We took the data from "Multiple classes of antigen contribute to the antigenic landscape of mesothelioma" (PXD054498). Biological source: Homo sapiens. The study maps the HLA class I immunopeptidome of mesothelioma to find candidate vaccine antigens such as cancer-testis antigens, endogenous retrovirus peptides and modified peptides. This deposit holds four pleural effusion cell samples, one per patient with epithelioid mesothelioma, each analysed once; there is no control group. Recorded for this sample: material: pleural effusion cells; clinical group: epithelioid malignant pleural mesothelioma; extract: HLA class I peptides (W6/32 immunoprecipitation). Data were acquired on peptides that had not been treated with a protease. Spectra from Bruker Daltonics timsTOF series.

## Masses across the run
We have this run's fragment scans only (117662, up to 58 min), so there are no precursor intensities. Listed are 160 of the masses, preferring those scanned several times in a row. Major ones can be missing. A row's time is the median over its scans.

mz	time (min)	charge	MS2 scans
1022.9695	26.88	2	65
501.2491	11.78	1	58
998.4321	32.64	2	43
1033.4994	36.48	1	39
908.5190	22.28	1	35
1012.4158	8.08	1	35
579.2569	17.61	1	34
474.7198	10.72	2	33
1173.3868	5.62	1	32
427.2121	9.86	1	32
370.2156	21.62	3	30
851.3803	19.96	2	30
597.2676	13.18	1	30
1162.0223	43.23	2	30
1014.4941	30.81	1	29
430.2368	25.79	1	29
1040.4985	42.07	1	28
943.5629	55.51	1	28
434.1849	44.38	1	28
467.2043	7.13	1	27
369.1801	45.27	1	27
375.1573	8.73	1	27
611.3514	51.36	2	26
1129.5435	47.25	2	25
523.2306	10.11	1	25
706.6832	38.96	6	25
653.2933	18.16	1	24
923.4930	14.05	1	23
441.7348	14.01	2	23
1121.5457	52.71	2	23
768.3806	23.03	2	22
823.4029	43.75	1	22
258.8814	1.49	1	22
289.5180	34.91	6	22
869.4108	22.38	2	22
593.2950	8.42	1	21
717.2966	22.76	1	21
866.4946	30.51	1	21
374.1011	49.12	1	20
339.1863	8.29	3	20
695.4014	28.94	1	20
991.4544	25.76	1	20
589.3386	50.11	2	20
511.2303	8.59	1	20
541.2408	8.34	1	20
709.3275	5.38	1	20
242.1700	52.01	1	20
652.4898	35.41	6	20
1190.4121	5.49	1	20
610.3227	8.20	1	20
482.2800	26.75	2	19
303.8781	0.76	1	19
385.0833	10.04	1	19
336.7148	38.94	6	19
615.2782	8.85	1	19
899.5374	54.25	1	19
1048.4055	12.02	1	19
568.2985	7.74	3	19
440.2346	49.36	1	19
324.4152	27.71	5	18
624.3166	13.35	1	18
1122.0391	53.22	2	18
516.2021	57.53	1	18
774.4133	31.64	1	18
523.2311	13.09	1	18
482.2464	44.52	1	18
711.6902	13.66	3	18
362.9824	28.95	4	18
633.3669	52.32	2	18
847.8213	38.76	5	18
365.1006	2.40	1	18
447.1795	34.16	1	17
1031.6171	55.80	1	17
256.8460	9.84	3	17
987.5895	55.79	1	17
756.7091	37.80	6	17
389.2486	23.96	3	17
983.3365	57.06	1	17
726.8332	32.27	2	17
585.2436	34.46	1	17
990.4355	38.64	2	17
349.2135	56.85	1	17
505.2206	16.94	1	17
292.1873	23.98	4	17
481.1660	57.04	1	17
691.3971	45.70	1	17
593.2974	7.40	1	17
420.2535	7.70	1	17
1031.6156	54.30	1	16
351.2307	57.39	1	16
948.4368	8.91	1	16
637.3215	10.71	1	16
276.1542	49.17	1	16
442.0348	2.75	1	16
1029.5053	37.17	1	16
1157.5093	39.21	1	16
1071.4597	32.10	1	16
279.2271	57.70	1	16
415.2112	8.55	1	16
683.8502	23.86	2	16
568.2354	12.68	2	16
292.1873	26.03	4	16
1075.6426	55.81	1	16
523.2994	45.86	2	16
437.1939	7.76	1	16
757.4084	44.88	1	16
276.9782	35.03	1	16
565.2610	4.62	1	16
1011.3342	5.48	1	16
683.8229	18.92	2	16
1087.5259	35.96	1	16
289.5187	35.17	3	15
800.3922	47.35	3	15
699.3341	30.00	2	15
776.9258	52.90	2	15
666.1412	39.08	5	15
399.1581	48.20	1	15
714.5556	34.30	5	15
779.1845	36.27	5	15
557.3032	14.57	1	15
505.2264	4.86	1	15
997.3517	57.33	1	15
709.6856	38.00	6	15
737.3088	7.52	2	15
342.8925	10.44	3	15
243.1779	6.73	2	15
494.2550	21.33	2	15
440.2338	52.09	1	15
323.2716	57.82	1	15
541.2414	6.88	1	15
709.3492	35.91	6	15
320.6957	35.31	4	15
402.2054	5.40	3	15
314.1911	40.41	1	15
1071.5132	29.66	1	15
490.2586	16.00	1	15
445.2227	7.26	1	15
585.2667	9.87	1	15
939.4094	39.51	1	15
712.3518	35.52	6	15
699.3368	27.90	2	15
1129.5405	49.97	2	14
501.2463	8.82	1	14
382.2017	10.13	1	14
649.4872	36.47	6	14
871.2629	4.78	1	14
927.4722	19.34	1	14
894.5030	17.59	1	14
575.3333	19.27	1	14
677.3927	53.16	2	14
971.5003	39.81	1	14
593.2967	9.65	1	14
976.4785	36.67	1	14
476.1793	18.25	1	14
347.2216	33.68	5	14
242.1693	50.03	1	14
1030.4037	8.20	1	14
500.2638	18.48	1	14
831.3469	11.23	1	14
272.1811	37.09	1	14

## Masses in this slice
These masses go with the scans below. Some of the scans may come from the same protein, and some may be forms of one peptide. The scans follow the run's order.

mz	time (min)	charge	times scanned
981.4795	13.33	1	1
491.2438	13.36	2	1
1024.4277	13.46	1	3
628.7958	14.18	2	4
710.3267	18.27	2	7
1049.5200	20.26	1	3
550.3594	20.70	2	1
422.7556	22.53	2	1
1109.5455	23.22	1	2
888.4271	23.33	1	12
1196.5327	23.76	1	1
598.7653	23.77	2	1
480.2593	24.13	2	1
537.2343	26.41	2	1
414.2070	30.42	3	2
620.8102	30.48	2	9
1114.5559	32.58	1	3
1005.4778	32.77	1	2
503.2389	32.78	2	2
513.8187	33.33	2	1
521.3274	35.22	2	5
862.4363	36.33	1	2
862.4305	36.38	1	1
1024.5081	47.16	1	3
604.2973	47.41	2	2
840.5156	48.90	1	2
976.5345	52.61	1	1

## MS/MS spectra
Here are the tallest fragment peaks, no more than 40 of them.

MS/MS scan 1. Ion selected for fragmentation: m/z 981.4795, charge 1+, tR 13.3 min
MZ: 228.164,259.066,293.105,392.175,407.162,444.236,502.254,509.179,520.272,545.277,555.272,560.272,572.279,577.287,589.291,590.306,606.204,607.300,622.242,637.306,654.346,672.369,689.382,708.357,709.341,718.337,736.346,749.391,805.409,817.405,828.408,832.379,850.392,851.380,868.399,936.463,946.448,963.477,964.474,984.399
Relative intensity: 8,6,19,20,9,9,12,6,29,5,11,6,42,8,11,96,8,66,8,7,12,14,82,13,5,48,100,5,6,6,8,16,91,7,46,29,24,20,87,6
Best hit: YEVKSENL
Estimated probability: 99%
Annotated peaks:
* 590.306 = y(5)+
* 689.382 = y(6)+
* 293.105 = b(2)+
* 392.175 = b(3)+
* 520.272 = b(4)+
* 607.300 = b(5)+
* 736.346 = b(6)+
* 850.392 = b(7)+
* 572.279 = y(5)-H2O+
* 672.369 = y(6)-NH3+
* 502.254 = b(4)-H2O+
* 589.291 = b(5)-H2O+
* 718.337 = b(6)-H2O+
* 832.379 = b(7)-H2O+
* 708.357 = a(6)+
* 963.477 = parent-H2O+
* 964.474 = parent-NH3+
* 228.164 = int. VK
* 444.236 = int. EVKS

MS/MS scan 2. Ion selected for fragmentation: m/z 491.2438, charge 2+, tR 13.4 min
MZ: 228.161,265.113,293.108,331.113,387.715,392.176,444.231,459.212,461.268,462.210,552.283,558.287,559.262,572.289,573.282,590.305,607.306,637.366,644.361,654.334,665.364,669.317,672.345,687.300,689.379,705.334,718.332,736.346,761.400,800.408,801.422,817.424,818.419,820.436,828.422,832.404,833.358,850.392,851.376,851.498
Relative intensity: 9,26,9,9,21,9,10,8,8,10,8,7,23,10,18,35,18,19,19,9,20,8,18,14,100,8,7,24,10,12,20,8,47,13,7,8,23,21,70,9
The same neutral mass as scan 1, in a different charge state and at about the same time. Recurring here: that scan's b(2)+, b(3)+, b(5)+, b(6)+, b(7)+, y(5)+ and y(6)+.
Best hit: YEVKSENL
Estimated probability: 99%
Annotated peaks:
* 462.210 = y(4)+
* 590.305 = y(5)+
* 689.379 = y(6)+
* 818.419 = y(7)+
* 293.108 = b(2)+
* 392.176 = b(3)+
* 607.306 = b(5)+
* 736.346 = b(6)+
* 850.392 = b(7)+
* 572.289 = y(5)-H2O+
* 573.282 = y(5)-NH3+
* 672.345 = y(6)-NH3+
* 800.408 = y(7)-H2O+
* 718.332 = b(6)-H2O+
* 832.404 = b(7)-H2O+
* 833.358 = b(7)-NH3+
* 265.113 = a(2)+
* 459.212 = int. KSEN

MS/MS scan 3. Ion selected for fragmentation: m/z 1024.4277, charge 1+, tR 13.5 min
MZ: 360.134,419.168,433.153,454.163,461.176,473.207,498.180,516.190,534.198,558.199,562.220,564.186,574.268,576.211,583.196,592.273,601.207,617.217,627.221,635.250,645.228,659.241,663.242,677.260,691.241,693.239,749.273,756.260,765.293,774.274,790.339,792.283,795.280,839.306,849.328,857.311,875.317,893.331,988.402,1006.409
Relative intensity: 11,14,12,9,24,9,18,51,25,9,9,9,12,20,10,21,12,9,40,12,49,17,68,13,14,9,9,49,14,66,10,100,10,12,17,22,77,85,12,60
Best hit: SEDTTEETL
Estimated probability: 99%
Annotated peaks:
* 592.273 = y(5)+
* 433.153 = b(4)+
* 534.198 = b(5)+
* 663.242 = b(6)+
* 792.283 = b(7)+
* 893.331 = b(8)+
* 574.268 = y(5)-H2O+
* 790.339 = y(7)-H2O+
* 516.190 = b(5)-H2O+
* 645.228 = b(6)-H2O+
* 774.274 = b(7)-H2O+
* 875.317 = b(8)-H2O+
* 635.250 = a(6)+
* 1006.409 = parent-H2O+
* 360.134 = int. TEE

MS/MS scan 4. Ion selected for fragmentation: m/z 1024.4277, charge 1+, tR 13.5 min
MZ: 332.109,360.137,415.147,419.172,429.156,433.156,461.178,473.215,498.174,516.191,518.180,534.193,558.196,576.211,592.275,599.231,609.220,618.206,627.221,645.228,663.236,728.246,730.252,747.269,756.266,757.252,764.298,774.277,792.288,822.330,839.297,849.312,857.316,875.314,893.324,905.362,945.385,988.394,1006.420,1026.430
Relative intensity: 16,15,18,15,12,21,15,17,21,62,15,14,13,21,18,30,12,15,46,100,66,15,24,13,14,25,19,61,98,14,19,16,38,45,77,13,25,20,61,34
The same precursor as scan 3 and at about the same time. Recurring here: that scan's b(4)+, b(5)+, b(6)+, b(7)+, b(8)+ and y(5)+.
Best hit: SEDTTEETL
Estimated probability: 99%
Annotated peaks:
* 592.275 = y(5)+
* 332.109 = b(3)+
* 433.156 = b(4)+
* 534.193 = b(5)+
* 663.236 = b(6)+
* 792.288 = b(7)+
* 893.324 = b(8)+
* 473.215 = y(4)-H2O+
* 415.147 = b(4)-H2O+
* 516.191 = b(5)-H2O+
* 645.228 = b(6)-H2O+
* 774.277 = b(7)-H2O+
* 875.314 = b(8)-H2O+
* 1006.420 = parent-H2O+
* 360.137 = int. TEE
* 461.178 = int. TTEE

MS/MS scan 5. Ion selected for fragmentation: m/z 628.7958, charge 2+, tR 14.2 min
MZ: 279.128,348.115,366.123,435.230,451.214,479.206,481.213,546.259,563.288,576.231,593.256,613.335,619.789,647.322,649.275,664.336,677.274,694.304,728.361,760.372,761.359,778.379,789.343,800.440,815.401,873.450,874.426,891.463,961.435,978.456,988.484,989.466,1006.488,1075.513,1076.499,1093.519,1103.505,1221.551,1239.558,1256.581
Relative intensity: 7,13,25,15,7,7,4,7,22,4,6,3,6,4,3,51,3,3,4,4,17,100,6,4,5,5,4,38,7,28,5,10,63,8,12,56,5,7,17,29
Best hit: YSDLNTQRPY
Estimated probability: 99%
Annotated peaks:
* 279.128 = y(2)+
* 435.230 = y(3)+
* 563.288 = y(4)+
* 664.336 = y(5)+
* 778.379 = y(6)+
* 891.463 = y(7)+
* 1006.488 = y(8)+
* 1093.519 = y(9)+
* 366.123 = b(3)+
* 479.206 = b(4)+
* 593.256 = b(5)+
* 694.304 = b(6)+
* 978.456 = b(8)+
* 1075.513 = b(9)+
* 546.259 = y(4)-NH3+
* 647.322 = y(5)-NH3+
* 760.372 = y(6)-H2O+
* 761.359 = y(6)-NH3+
* 873.450 = y(7)-H2O+
* 874.426 = y(7)-NH3+
* 988.484 = y(8)-H2O+
* 989.466 = y(8)-NH3+
* 1076.499 = y(9)-NH3+
* 348.115 = b(3)-H2O+
* 576.231 = b(5)-NH3+
* 677.274 = b(6)-NH3+
* 961.435 = b(8)-NH3+
* 481.213 = b(8)-NH3++
* 451.214 = a(4)+
* 619.789 = parent-H2O++
* 1256.581 = parent+

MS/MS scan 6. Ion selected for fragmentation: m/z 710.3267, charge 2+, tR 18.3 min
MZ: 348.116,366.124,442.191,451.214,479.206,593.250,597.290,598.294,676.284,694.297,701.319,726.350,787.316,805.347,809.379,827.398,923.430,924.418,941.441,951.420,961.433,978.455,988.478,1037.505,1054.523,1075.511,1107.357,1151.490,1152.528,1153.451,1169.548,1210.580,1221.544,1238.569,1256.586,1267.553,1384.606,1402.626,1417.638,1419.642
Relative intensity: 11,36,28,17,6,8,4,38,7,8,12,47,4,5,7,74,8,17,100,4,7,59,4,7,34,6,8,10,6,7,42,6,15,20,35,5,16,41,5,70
Against scan 5, this peptide measures about 163.06 Da heavier. Recurring here: scan 5's b(3)+, b(4)+, b(5)+, b(6)+, b(8)+ and b(9)+. Moved by the same mass: that scan's y(2)+ to 442.191 (y(3)+ here), y(3)+ to 598.294 (y(4)+ here), y(4)+ to 726.350 (y(5)+ here), y(5)+ to 827.398 (y(6)+ here), y(6)+ to 941.441 (y(7)+ here).
Best hit: YSDLNTQRPYY
Estimated probability: 99%
Annotated peaks:
* 442.191 = y(3)+
* 598.294 = y(4)+
* 726.350 = y(5)+
* 827.398 = y(6)+
* 941.441 = y(7)+
* 1054.523 = y(8)+
* 1169.548 = y(9)+
* 1256.586 = y(10)+
* 366.124 = b(3)+
* 479.206 = b(4)+
* 593.250 = b(5)+
* 694.297 = b(6)+
* 978.455 = b(8)+
* 1075.511 = b(9)+
* 1238.569 = b(10)+
* 809.379 = y(6)-H2O+
* 923.430 = y(7)-H2O+
* 924.418 = y(7)-NH3+
* 1037.505 = y(8)-NH3+
* 1152.528 = y(9)-NH3+
* 348.116 = b(3)-H2O+
* 676.284 = b(6)-H2O+
* 961.433 = b(8)-NH3+
* 1221.544 = b(10)-NH3+
* 451.214 = a(4)+
* 1210.580 = a(10)+
* 701.319 = parent-H2O++
* 1419.642 = parent+

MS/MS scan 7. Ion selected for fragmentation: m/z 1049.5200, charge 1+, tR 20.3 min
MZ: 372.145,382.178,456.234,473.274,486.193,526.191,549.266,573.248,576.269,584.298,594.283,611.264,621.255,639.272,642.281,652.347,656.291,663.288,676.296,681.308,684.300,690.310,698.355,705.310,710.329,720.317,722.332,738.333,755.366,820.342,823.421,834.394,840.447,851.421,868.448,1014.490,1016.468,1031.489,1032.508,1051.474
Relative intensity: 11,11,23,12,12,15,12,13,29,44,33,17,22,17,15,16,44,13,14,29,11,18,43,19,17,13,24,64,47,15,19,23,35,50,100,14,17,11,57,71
Best hit: VIDQQNGLY
Estimated probability: 99%
Annotated peaks:
* 594.283 = y(5)+
* 722.332 = y(6)+
* 456.234 = b(4)+
* 584.298 = b(5)+
* 698.355 = b(6)+
* 755.366 = b(7)+
* 868.448 = b(8)+
* 705.310 = y(6)-NH3+
* 820.342 = y(7)-NH3+
* 681.308 = b(6)-NH3+
* 738.333 = b(7)-NH3+
* 851.421 = b(8)-NH3+
* 840.447 = a(8)+
* 1031.489 = parent-H2O+
* 1032.508 = parent-NH3+
* 372.145 = int. DQQ
* 486.193 = int. DQQN

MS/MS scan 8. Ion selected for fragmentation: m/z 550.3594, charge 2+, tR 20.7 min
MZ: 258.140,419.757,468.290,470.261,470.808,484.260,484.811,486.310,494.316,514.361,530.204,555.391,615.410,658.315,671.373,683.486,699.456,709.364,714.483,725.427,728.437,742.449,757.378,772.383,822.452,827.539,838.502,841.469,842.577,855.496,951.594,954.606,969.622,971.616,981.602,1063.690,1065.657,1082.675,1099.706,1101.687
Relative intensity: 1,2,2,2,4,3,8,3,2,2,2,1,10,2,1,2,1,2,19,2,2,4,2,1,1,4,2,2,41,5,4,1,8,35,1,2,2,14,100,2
Best hit: KEKVTRIIL
Estimated probability: 98%
Annotated peaks:
* 514.361 = y(4)+
* 615.410 = y(5)+
* 714.483 = y(6)+
* 842.577 = y(7)+
* 971.616 = y(8)+
* 486.310 = y(8)++
* 258.140 = b(2)+
* 742.449 = b(6)+
* 484.811 = b(8)++
* 954.606 = y(8)-NH3+
* 725.427 = b(6)-NH3+
* 838.502 = b(7)-NH3+
* 419.757 = b(7)-NH3++
* 951.594 = b(8)-NH3+
* 1099.706 = parent+

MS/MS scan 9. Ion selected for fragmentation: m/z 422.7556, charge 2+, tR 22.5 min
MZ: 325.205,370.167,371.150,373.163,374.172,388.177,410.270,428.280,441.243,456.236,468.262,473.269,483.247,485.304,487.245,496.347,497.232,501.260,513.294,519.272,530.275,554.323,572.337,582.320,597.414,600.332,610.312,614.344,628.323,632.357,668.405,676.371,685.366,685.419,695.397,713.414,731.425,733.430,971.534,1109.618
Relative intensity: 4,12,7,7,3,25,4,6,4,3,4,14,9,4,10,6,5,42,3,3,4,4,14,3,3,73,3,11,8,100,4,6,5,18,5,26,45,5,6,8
Best hit: LVKSGDLL
Estimated probability: 99%
Annotated peaks:
* 632.357 = y(6)+
* 731.425 = y(7)+
* 428.280 = b(4)+
* 485.304 = b(5)+
* 600.332 = b(6)+
* 713.414 = b(7)+
* 614.344 = y(6)-H2O+
* 410.270 = b(4)-H2O+
* 582.320 = b(6)-H2O+
* 695.397 = b(7)-H2O+
* 572.337 = a(6)+
* 685.419 = a(7)+
* 373.163 = int. SGDL
* 388.177 = int. KSGD
* 374.172 = int. SGDL 13C

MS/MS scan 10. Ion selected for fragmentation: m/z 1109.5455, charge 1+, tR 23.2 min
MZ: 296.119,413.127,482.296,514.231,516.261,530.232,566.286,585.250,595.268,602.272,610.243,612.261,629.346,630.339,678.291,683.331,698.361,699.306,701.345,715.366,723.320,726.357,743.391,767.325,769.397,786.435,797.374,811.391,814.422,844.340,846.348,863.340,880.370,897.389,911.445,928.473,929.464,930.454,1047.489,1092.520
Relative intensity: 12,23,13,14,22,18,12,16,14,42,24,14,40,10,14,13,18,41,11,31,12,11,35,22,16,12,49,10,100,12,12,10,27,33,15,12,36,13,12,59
Best hit: VISSLENANY
Estimated probability: 99%
Annotated peaks:
* 296.119 = y(2)+
* 610.243 = y(5)+
* 723.320 = y(6)+
* 897.389 = y(8)+
* 629.346 = b(6)+
* 743.391 = b(7)+
* 814.422 = b(8)+
* 928.473 = b(9)+
* 880.370 = y(8)-NH3+
* 482.296 = b(5)-H2O+
* 726.357 = b(7)-NH3+
* 911.445 = b(9)-NH3+
* 786.435 = a(8)+
* 1092.520 = parent-NH3+
* 630.339 = b(6)+ 13C

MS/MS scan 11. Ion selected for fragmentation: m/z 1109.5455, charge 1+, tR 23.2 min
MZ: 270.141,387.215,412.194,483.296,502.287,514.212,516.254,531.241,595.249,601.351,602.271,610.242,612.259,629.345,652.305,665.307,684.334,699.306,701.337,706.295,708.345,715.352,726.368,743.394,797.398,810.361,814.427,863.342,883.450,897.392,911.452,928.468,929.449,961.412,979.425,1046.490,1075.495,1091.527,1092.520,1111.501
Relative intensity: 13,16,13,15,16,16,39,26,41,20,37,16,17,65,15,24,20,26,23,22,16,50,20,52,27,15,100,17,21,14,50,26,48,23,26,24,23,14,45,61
The same precursor as scan 10 and at about the same time. Recurring here: scan 10's b(6)+, b(7)+, b(8)+, b(9)+, y(5)+ and y(8)+.
Best hit: VISSLENANY
Estimated probability: 99%
Annotated peaks:
* 610.242 = y(5)+
* 810.361 = y(7)+
* 897.392 = y(8)+
* 387.215 = b(4)+
* 629.345 = b(6)+
* 743.394 = b(7)+
* 814.427 = b(8)+
* 928.468 = b(9)+
* 706.295 = y(6)-NH3+
* 726.368 = b(7)-NH3+
* 797.398 = b(8)-NH3+
* 911.452 = b(9)-NH3+
* 601.351 = a(6)+
* 1091.527 = parent-H2O+
* 1092.520 = parent-NH3+

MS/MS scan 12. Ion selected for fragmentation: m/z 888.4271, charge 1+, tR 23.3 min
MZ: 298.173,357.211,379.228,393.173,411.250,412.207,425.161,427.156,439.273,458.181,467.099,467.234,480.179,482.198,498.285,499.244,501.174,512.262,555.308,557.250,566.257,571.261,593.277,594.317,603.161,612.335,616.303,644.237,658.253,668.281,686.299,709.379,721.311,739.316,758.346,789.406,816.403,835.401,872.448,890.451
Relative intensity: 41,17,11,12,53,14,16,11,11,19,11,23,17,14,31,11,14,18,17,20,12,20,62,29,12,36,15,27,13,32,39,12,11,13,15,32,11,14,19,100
Best hit: AADEALDAL
Estimated probability: 85%
Annotated peaks:
* 458.181 = b(5)+
* 571.261 = b(6)+
* 686.299 = b(7)+
* 668.281 = b(7)-H2O+
* 739.316 = b(8)-H2O+

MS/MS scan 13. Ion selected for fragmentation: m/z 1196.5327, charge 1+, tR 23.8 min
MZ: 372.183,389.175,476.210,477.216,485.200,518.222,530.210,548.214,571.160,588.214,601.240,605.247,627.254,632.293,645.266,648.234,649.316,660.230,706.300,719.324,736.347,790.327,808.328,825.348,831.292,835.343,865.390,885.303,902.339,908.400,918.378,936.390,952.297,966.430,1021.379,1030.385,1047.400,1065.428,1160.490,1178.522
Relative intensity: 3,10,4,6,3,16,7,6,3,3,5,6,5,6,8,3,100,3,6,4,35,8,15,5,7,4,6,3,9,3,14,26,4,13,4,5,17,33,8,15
Best hit: TETESPYQEL
Estimated probability: 99%
Annotated peaks:
* 649.316 = y(5)+
* 736.347 = y(6)+
* 865.390 = y(7)+
* 966.430 = y(8)+
* 548.214 = b(5)+
* 645.266 = b(6)+
* 808.328 = b(7)+
* 936.390 = b(8)+
* 1065.428 = b(9)+
* 632.293 = y(5)-NH3+
* 719.324 = y(6)-NH3+
* 530.210 = b(5)-H2O+
* 627.254 = b(6)-H2O+
* 790.327 = b(7)-H2O+
* 918.378 = b(8)-H2O+
* 1047.400 = b(9)-H2O+
* 908.400 = a(8)+
* 1178.522 = parent-H2O+
* 389.175 = int. PYQ
* 476.210 = int. SPYQ
* 518.222 = int. PYQE

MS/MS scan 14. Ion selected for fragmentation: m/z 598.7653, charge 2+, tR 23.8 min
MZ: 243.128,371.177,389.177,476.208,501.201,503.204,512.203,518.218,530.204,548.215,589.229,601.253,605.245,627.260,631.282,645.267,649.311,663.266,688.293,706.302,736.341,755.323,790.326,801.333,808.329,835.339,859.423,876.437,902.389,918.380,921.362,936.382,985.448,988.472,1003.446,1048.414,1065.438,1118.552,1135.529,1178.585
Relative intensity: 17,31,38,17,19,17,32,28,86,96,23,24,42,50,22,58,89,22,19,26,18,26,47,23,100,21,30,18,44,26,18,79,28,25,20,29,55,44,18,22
Same neutral mass as scan 13, in a different charge state and at about the same time. Shared peaks include scan 13's b(5)+, b(6)+, b(7)+, b(8)+, b(9)+, y(5)+ and y(6)+.
Best hit: TETESPYQEL
Estimated probability: 99%
Annotated peaks:
* 649.311 = y(5)+
* 736.341 = y(6)+
* 548.215 = b(5)+
* 645.267 = b(6)+
* 808.329 = b(7)+
* 936.382 = b(8)+
* 1065.438 = b(9)+
* 243.128 = y(2)-H2O+
* 530.204 = b(5)-H2O+
* 627.260 = b(6)-H2O+
* 790.326 = b(7)-H2O+
* 918.380 = b(8)-H2O+
* 1048.414 = b(9)-NH3+
* 389.177 = int. PYQ
* 476.208 = int. SPYQ
* 518.218 = int. PYQE

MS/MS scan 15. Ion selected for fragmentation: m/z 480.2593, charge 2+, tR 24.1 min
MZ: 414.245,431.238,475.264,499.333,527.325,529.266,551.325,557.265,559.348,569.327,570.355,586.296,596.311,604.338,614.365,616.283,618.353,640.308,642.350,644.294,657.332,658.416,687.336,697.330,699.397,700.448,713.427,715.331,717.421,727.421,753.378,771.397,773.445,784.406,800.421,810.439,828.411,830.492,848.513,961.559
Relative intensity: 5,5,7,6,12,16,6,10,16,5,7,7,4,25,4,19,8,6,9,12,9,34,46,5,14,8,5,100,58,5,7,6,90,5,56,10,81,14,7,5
Best hit: GEDVRSALL
Estimated probability: 99%
Annotated peaks:
* 559.348 = y(5)+
* 658.416 = y(6)+
* 773.445 = y(7)+
* 557.265 = b(5)+
* 644.294 = b(6)+
* 715.331 = b(7)+
* 828.411 = b(8)+
* 697.330 = b(7)-H2O+
* 529.266 = a(5)+
* 687.336 = a(7)+
* 800.421 = a(8)+
* 414.245 = int. VRSA

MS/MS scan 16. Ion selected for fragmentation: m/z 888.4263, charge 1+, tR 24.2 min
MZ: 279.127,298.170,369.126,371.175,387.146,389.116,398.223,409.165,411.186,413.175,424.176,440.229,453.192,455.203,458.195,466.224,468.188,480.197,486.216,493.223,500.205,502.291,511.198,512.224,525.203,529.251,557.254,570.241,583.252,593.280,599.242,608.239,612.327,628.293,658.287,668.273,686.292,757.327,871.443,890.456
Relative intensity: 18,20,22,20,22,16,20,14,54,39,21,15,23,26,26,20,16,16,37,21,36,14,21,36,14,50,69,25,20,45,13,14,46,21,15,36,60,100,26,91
Best hit: EDAAVAEAL
Estimated probability: 50%
Lower-ranked matches: GEAEVAAEL (prob. 40%)
More than one sequence is compatible with the scan.
Annotated peaks for the first candidate:
* 502.291 = y(5)+
* 387.146 = b(4)+
* 486.216 = b(5)+
* 557.254 = b(6)+
* 686.292 = b(7)+
* 757.327 = b(8)+
* 668.273 = b(7)-H2O+
* 529.251 = a(6)+

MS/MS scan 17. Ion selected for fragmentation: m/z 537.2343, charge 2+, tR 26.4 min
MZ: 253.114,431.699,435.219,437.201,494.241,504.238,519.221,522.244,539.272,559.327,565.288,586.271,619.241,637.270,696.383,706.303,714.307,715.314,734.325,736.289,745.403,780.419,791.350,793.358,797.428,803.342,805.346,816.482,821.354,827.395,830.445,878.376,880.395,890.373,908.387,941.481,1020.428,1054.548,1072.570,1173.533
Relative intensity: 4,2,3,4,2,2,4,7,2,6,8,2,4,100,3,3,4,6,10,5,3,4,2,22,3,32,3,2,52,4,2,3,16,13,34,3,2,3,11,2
Best hit: RMFSDPSSF
Estimated probability: 99%
Annotated peaks:
* 253.114 = y(2)+
* 437.201 = y(4)+
* 435.219 = b(3)+
* 522.244 = b(4)+
* 637.270 = b(5)+
* 734.325 = b(6)+
* 821.354 = b(7)+
* 908.387 = b(8)+
* 504.238 = b(4)-H2O+
* 803.342 = b(7)-H2O+
* 890.373 = b(8)-H2O+
* 793.358 = a(7)+
* 880.395 = a(8)+

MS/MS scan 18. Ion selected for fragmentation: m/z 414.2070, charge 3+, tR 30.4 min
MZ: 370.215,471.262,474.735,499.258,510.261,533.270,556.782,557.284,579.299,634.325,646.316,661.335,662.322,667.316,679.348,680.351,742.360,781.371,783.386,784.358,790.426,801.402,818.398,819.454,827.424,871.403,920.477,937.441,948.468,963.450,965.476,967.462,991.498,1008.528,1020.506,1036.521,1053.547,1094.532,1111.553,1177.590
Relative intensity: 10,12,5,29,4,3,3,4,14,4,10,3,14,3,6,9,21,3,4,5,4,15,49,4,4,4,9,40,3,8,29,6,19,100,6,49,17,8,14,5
Best hit: RVNEYRFAW
Estimated probability: 99%
Annotated peaks:
* 579.299 = y(4)+
* 742.360 = y(5)+
* 871.403 = y(6)+
* 370.215 = b(3)+
* 499.258 = b(4)+
* 662.322 = b(5)+
* 965.476 = b(7)+
* 1036.521 = b(8)+
* 801.402 = b(6)-NH3+
* 948.468 = b(7)-NH3+
* 474.735 = b(7)-NH3++
* 471.262 = a(4)+
* 634.325 = a(5)+
* 1008.528 = a(8)+

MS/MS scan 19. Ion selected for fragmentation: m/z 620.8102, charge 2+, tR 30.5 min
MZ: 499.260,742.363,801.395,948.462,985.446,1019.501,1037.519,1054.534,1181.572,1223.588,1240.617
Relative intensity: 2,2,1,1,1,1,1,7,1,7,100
Best hit: RVNEYRFAW
Estimated probability: 90%
Annotated peaks:
* 742.363 = y(5)+
* 985.446 = y(7)+
* 499.260 = b(4)+
* 801.395 = b(6)-NH3+
* 948.462 = b(7)-NH3+
* 1019.501 = b(8)-NH3+
* 1240.617 = parent+

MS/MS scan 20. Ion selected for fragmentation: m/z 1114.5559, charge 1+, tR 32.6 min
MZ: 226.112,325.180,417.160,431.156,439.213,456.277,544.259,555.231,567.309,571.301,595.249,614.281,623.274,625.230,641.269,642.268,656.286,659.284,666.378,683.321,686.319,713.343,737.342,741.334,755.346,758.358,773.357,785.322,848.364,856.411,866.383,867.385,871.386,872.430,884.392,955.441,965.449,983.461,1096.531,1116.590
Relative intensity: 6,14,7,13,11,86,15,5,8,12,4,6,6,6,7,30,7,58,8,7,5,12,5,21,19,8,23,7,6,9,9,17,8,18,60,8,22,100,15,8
Best hit: LEVSDDPQVL
Estimated probability: 99%
Annotated peaks:
* 456.277 = y(4)+
* 571.301 = y(5)+
* 773.357 = y(7)+
* 872.430 = y(8)+
* 544.259 = b(5)+
* 659.284 = b(6)+
* 884.392 = b(8)+
* 983.461 = b(9)+
* 755.346 = y(7)-H2O+
* 641.269 = b(6)-H2O+
* 866.383 = b(8)-H2O+
* 965.449 = b(9)-H2O+
* 1096.531 = parent-H2O+
* 226.112 = int. PQ
* 325.180 = int. PQV
* 417.160 = int. VSDD

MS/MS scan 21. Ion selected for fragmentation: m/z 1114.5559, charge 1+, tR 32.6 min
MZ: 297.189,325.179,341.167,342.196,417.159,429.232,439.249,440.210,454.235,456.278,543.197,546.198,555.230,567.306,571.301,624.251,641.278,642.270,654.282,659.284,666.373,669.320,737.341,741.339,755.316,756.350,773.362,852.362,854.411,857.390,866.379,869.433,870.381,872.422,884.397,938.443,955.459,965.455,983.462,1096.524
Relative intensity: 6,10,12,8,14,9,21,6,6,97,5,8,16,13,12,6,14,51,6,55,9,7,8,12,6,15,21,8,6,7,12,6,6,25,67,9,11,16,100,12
Same precursor as scan 20 and at about the same time. Recurring here: that scan's b(6)+, b(8)+, b(9)+, y(4)+, y(5)+, y(7)+ and y(8)+.
Best hit: LEVSDDPQVL
Estimated probability: 99%
Annotated peaks:
* 456.278 = y(4)+
* 571.301 = y(5)+
* 773.362 = y(7)+
* 872.422 = y(8)+
* 342.196 = b(3)+
* 429.232 = b(4)+
* 659.284 = b(6)+
* 884.397 = b(8)+
* 983.462 = b(9)+
* 854.411 = y(8)-H2O+
* 641.278 = b(6)-H2O+
* 866.379 = b(8)-H2O+
* 965.455 = b(9)-H2O+
* 955.459 = a(9)+
* 325.179 = int. PQV
* 417.159 = int. VSDD
* 440.210 = int. DPQV

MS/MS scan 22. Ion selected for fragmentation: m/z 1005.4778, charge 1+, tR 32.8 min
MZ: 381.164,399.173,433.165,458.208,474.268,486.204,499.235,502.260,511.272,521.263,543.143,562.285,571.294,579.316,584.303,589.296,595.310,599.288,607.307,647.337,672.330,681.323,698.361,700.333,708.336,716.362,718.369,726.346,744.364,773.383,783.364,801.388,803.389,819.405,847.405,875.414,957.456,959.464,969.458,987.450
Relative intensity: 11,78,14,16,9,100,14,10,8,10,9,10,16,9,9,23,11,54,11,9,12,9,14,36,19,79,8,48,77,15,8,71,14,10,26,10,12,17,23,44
Best hit: GTFTLSHGW
Estimated probability: 99%
Annotated peaks:
* 399.173 = y(3)+
* 486.204 = y(4)+
* 599.288 = y(5)+
* 700.333 = y(6)+
* 847.405 = y(7)+
* 607.307 = b(6)+
* 744.364 = b(7)+
* 801.388 = b(8)+
* 381.164 = y(3)-H2O+
* 502.260 = b(5)-H2O+
* 589.296 = b(6)-H2O+
* 726.346 = b(7)-H2O+
* 783.364 = b(8)-H2O+
* 579.316 = a(6)+
* 716.362 = a(7)+
* 773.383 = a(8)+
* 987.450 = parent-H2O+

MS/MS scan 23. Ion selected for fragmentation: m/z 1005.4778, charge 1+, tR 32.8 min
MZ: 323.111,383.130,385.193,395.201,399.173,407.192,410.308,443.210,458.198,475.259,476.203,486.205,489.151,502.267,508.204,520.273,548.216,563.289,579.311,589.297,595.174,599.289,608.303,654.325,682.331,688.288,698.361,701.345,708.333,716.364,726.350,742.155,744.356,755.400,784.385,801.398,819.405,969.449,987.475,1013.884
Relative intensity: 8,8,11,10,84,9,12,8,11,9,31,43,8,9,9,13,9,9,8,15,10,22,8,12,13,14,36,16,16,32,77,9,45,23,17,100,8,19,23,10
Same precursor as scan 22 and at about the same time. The peaks in common include scan 22's b(7)+, b(8)+, y(3)+, y(4)+ and y(5)+.
Best hit: GTFTLSHGW
Estimated probability: 99%
Annotated peaks:
* 399.173 = y(3)+
* 486.205 = y(4)+
* 599.289 = y(5)+
* 407.192 = b(4)+
* 520.273 = b(5)+
* 744.356 = b(7)+
* 801.398 = b(8)+
* 682.331 = y(6)-H2O+
* 502.267 = b(5)-H2O+
* 589.297 = b(6)-H2O+
* 726.350 = b(7)-H2O+
* 716.364 = a(7)+
* 987.475 = parent-H2O+
* 395.201 = int. LSHG

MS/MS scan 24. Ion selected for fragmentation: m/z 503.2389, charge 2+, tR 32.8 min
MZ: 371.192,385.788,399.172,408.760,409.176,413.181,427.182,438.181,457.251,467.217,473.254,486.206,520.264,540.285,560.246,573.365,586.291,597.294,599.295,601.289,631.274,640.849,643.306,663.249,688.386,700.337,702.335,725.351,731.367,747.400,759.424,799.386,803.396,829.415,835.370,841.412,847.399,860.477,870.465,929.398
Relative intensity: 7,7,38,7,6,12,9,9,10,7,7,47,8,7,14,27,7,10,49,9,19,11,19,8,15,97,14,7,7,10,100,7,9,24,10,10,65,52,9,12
The same neutral mass as scan 22, in a different charge state and at about the same time. Shared peaks include scan 22's y(3)+, y(4)+, y(5)+, y(6)+ and y(7)+.
Best hit: GTFTLSHGW
Estimated probability: 99%
Annotated peaks:
* 399.172 = y(3)+
* 486.206 = y(4)+
* 599.295 = y(5)+
* 700.337 = y(6)+
* 847.399 = y(7)+
* 520.264 = b(5)+

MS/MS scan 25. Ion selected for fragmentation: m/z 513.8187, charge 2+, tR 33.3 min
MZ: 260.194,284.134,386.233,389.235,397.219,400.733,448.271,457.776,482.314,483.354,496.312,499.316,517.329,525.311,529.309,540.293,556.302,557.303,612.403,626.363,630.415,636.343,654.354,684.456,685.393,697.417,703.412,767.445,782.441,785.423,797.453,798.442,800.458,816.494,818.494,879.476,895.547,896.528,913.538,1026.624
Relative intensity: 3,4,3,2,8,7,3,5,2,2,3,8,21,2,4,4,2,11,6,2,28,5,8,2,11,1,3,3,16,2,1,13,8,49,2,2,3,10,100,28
Best hit: LPWLKEKL
Estimated probability: 99%
Annotated peaks:
* 260.194 = y(2)+
* 389.235 = y(3)+
* 517.329 = y(4)+
* 630.415 = y(5)+
* 816.494 = y(6)+
* 913.538 = y(7)+
* 397.219 = b(3)+
* 767.445 = b(6)+
* 895.547 = b(7)+
* 448.271 = b(7)++
* 499.316 = y(4)-H2O+
* 612.403 = y(5)-H2O+
* 896.528 = y(7)-NH3+
* 1026.624 = parent+
* 284.134 = int. PW
* 386.233 = int. KEK
* 525.311 = int. PWLK
* 557.303 = int. WLKE
* 654.354 = int. PWLKE
* 782.441 = int. PWLKEK

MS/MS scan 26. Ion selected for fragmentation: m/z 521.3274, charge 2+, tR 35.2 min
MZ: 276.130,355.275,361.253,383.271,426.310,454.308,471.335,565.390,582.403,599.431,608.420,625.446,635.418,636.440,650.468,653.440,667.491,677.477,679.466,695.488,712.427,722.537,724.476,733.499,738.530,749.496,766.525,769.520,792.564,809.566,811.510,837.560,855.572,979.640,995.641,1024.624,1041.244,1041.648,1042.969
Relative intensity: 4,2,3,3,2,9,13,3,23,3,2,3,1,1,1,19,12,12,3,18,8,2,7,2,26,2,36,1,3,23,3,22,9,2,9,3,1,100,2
Best hit: RIIAKLAAW
Estimated probability: 99%
Annotated peaks:
* 276.130 = y(2)+
* 383.271 = b(3)+
* 454.308 = b(4)+
* 582.403 = b(5)+
* 695.488 = b(6)+
* 766.525 = b(7)+
* 837.560 = b(8)+
* 677.477 = b(6)-H2O+
* 749.496 = b(7)-NH3+
* 355.275 = a(3)+
* 426.310 = a(4)+
* 667.491 = a(6)+
* 738.530 = a(7)+
* 809.566 = a(8)+
* 1041.648 = parent+

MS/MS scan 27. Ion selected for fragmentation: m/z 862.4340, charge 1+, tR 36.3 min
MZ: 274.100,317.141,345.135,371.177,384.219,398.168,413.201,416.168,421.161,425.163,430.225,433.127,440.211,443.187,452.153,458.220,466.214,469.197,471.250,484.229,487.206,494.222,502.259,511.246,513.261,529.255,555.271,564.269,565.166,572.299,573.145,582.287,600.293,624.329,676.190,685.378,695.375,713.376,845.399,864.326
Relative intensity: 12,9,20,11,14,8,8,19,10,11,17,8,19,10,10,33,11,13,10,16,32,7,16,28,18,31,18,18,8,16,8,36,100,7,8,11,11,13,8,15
Best hit: SEGAIAAIM
Estimated probability: 99%
Annotated peaks:
* 274.100 = b(3)+
* 345.135 = b(4)+
* 458.220 = b(5)+
* 529.255 = b(6)+
* 600.293 = b(7)+
* 713.376 = b(8)+
* 440.211 = b(5)-H2O+
* 511.246 = b(6)-H2O+
* 582.287 = b(7)-H2O+
* 317.141 = a(4)+
* 430.225 = a(5)+
* 572.299 = a(7)+
* 685.378 = a(8)+
* 845.399 = parent-NH3+

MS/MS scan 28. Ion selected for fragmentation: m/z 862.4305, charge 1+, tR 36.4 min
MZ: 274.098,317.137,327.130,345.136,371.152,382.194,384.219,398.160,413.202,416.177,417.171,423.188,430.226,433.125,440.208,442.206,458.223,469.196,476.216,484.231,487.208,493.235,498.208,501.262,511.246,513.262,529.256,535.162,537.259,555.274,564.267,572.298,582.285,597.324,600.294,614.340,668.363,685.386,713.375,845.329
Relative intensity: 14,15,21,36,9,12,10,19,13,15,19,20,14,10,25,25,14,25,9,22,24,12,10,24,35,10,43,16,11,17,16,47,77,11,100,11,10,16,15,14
The same precursor as scan 27 and at about the same time. Shared peaks include that scan's b(3)+, b(4)+, b(5)+, b(6)+, b(7)+ and b(8)+.
Best hit: SEGAIAAIM
Estimated probability: 99%
Annotated peaks:
* 274.098 = b(3)+
* 345.136 = b(4)+
* 458.223 = b(5)+
* 529.256 = b(6)+
* 600.294 = b(7)+
* 713.375 = b(8)+
* 327.130 = b(4)-H2O+
* 440.208 = b(5)-H2O+
* 511.246 = b(6)-H2O+
* 582.285 = b(7)-H2O+
* 317.137 = a(4)+
* 430.226 = a(5)+
* 501.262 = a(6)+
* 572.298 = a(7)+
* 685.386 = a(8)+

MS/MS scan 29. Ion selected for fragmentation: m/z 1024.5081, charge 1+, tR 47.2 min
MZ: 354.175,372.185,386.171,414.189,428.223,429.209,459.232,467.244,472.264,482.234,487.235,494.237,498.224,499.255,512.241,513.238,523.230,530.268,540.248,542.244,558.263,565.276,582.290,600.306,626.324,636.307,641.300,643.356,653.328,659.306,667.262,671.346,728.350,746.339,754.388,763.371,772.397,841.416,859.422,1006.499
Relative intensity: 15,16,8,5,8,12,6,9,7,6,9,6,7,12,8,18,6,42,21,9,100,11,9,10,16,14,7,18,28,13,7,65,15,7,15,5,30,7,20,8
Best hit: ATAQWITSF
Estimated probability: 99%
Annotated peaks:
* 467.244 = y(4)+
* 653.328 = y(5)+
* 372.185 = b(4)+
* 558.263 = b(5)+
* 671.346 = b(6)+
* 772.397 = b(7)+
* 859.422 = b(8)+
* 763.371 = y(6)-H2O+
* 540.248 = b(5)-H2O+
* 754.388 = b(7)-H2O+
* 841.416 = b(8)-H2O+
* 530.268 = a(5)+
* 643.356 = a(6)+
* 1006.499 = parent-H2O+
* 428.223 = int. QWI
* 499.255 = int. AQWI

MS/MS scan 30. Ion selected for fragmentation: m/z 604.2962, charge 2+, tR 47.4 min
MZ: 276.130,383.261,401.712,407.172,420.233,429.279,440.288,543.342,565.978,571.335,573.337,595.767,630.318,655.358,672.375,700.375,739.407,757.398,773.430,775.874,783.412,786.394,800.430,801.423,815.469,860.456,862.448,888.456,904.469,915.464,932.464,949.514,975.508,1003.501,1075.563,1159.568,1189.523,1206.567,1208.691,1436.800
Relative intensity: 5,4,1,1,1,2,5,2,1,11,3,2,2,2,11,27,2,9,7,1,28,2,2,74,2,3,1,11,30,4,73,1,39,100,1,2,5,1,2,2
Best hit: RLLGMETMAW
Estimated probability: 99%
Annotated peaks:
* 276.130 = y(2)+
* 407.172 = y(3)+
* 571.335 = b(5)+
* 700.375 = b(6)+
* 801.423 = b(7)+
* 932.464 = b(8)+
* 1003.501 = b(9)+
* 783.412 = b(7)-H2O+
* 543.342 = a(5)+
* 672.375 = a(6)+
* 773.430 = a(7)+
* 904.469 = a(8)+
* 975.508 = a(9)+

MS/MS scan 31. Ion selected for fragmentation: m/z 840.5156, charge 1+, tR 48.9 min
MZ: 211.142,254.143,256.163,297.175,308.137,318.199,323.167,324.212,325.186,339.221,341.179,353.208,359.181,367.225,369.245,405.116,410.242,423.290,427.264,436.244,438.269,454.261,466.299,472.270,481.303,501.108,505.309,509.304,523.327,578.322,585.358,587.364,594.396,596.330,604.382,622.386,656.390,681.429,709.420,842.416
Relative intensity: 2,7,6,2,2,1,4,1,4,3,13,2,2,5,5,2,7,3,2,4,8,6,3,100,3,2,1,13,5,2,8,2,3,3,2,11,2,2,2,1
Best hit: LAALPGVSL
Estimated probability: 99%
Annotated peaks:
* 318.199 = y(3)+
* 472.270 = y(5)+
* 585.358 = y(6)+
* 656.390 = y(7)+
* 256.163 = b(3)+
* 369.245 = b(4)+
* 466.299 = b(5)+
* 523.327 = b(6)+
* 622.386 = b(7)+
* 709.420 = b(8)+
* 454.261 = y(5)-H2O+
* 505.309 = b(6)-H2O+
* 604.382 = b(7)-H2O+
* 594.396 = a(7)+
* 681.429 = a(8)+
* 211.142 = int. LP
* 254.143 = int. PGV
* 341.179 = int. PGVS
* 367.225 = int. LPGV

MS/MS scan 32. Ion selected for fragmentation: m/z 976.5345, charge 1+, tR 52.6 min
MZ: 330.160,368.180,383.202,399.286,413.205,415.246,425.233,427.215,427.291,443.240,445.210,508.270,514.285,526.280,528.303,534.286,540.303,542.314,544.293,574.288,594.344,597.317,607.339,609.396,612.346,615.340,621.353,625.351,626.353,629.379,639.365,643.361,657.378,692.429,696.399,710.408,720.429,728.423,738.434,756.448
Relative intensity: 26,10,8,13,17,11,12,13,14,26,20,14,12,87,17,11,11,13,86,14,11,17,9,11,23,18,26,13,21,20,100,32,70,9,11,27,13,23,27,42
Best hit: TEVLTLVAM
Estimated probability: 99%
Annotated peaks:
* 534.286 = y(5)+
* 330.160 = b(3)+
* 443.240 = b(4)+
* 544.293 = b(5)+
* 657.378 = b(6)+
* 756.448 = b(7)+
* 629.379 = y(6)-H2O+
* 728.423 = y(7)-H2O+
* 425.233 = b(4)-H2O+
* 526.280 = b(5)-H2O+
* 639.365 = b(6)-H2O+
* 738.434 = b(7)-H2O+
* 415.246 = a(4)+
* 427.291 = int. VLTL

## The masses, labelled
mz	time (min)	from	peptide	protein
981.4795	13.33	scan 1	YEVKSENL	RPA1
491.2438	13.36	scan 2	YEVKSENL	RPA1
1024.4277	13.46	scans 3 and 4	SEDTTEETL	NCL
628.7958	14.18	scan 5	YSDLNTQRPY	TYROBP
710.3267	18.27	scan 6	YSDLNTQRPYY	TYROBP
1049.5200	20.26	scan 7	VIDQQNGLY	RPA1
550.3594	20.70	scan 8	KEKVTRIIL	ATP6V1H
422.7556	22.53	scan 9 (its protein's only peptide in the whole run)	LVKSGDLL	PLEKHA2 (rests on one peptide)
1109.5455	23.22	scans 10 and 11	VISSLENANY	C2
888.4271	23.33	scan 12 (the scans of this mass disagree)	AADEALDAL	-
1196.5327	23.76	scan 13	TETESPYQEL	TYROBP
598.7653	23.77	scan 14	TETESPYQEL	TYROBP
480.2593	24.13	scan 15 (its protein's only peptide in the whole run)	GEDVRSALL	CDCA7L (rests on one peptide)
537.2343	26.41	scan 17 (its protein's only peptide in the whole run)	RMFSDPSSF	ZNF668 (rests on one peptide)
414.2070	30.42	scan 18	RVNEYRFAW	ATP6V1H
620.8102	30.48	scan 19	RVNEYRFAW	ATP6V1H
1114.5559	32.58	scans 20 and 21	LEVSDDPQVL	ATP6V1H
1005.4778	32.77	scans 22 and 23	GTFTLSHGW	C2
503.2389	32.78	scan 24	GTFTLSHGW	C2
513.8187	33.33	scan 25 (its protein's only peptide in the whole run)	LPWLKEKL	CFB (rests on one peptide)
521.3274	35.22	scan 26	RIIAKLAAW	ATP6V1H
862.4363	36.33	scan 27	SEGAIAAIM	RPA1
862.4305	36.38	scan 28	SEGAIAAIM	RPA1
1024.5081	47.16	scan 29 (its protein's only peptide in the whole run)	ATAQWITSF	MTARC1 (rests on one peptide)
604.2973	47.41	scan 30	RLLGMETMAW	C2
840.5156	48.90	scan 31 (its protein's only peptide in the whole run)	LAALPGVSL	LIME1 (rests on one peptide)
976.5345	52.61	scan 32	TEVLTLVAM	H6PD

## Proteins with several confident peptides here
- Scans 1, 2, 7, 27 and 28: 3 peptides of Replication protein A 70 kDa DNA-binding subunit (RPA1, P27694). These scans cover residues 6-14, 446-453 and 490-498 of its 616 residues.
- Scans 5, 6, 13 and 14: 3 peptides of TYRO protein tyrosine kinase-binding protein (TYROBP, O43914). These scans cover residues 85-94 and 102-112 of its 113 residues.
- Scans 8, 18, 19, 20, 21 and 26: 4 peptides of V-type proton ATPase subunit H (ATP6V1H, Q9UI12). These scans cover residues 143-151, 210-218, 278-286 and 398-407 of its 483 residues.
- Scans 10, 11, 22, 23, 24 and 30: 3 peptides of Complement C2 (C2, P06681). These scans cover residues 33-41, 319-328 and 355-364 of its 752 residues.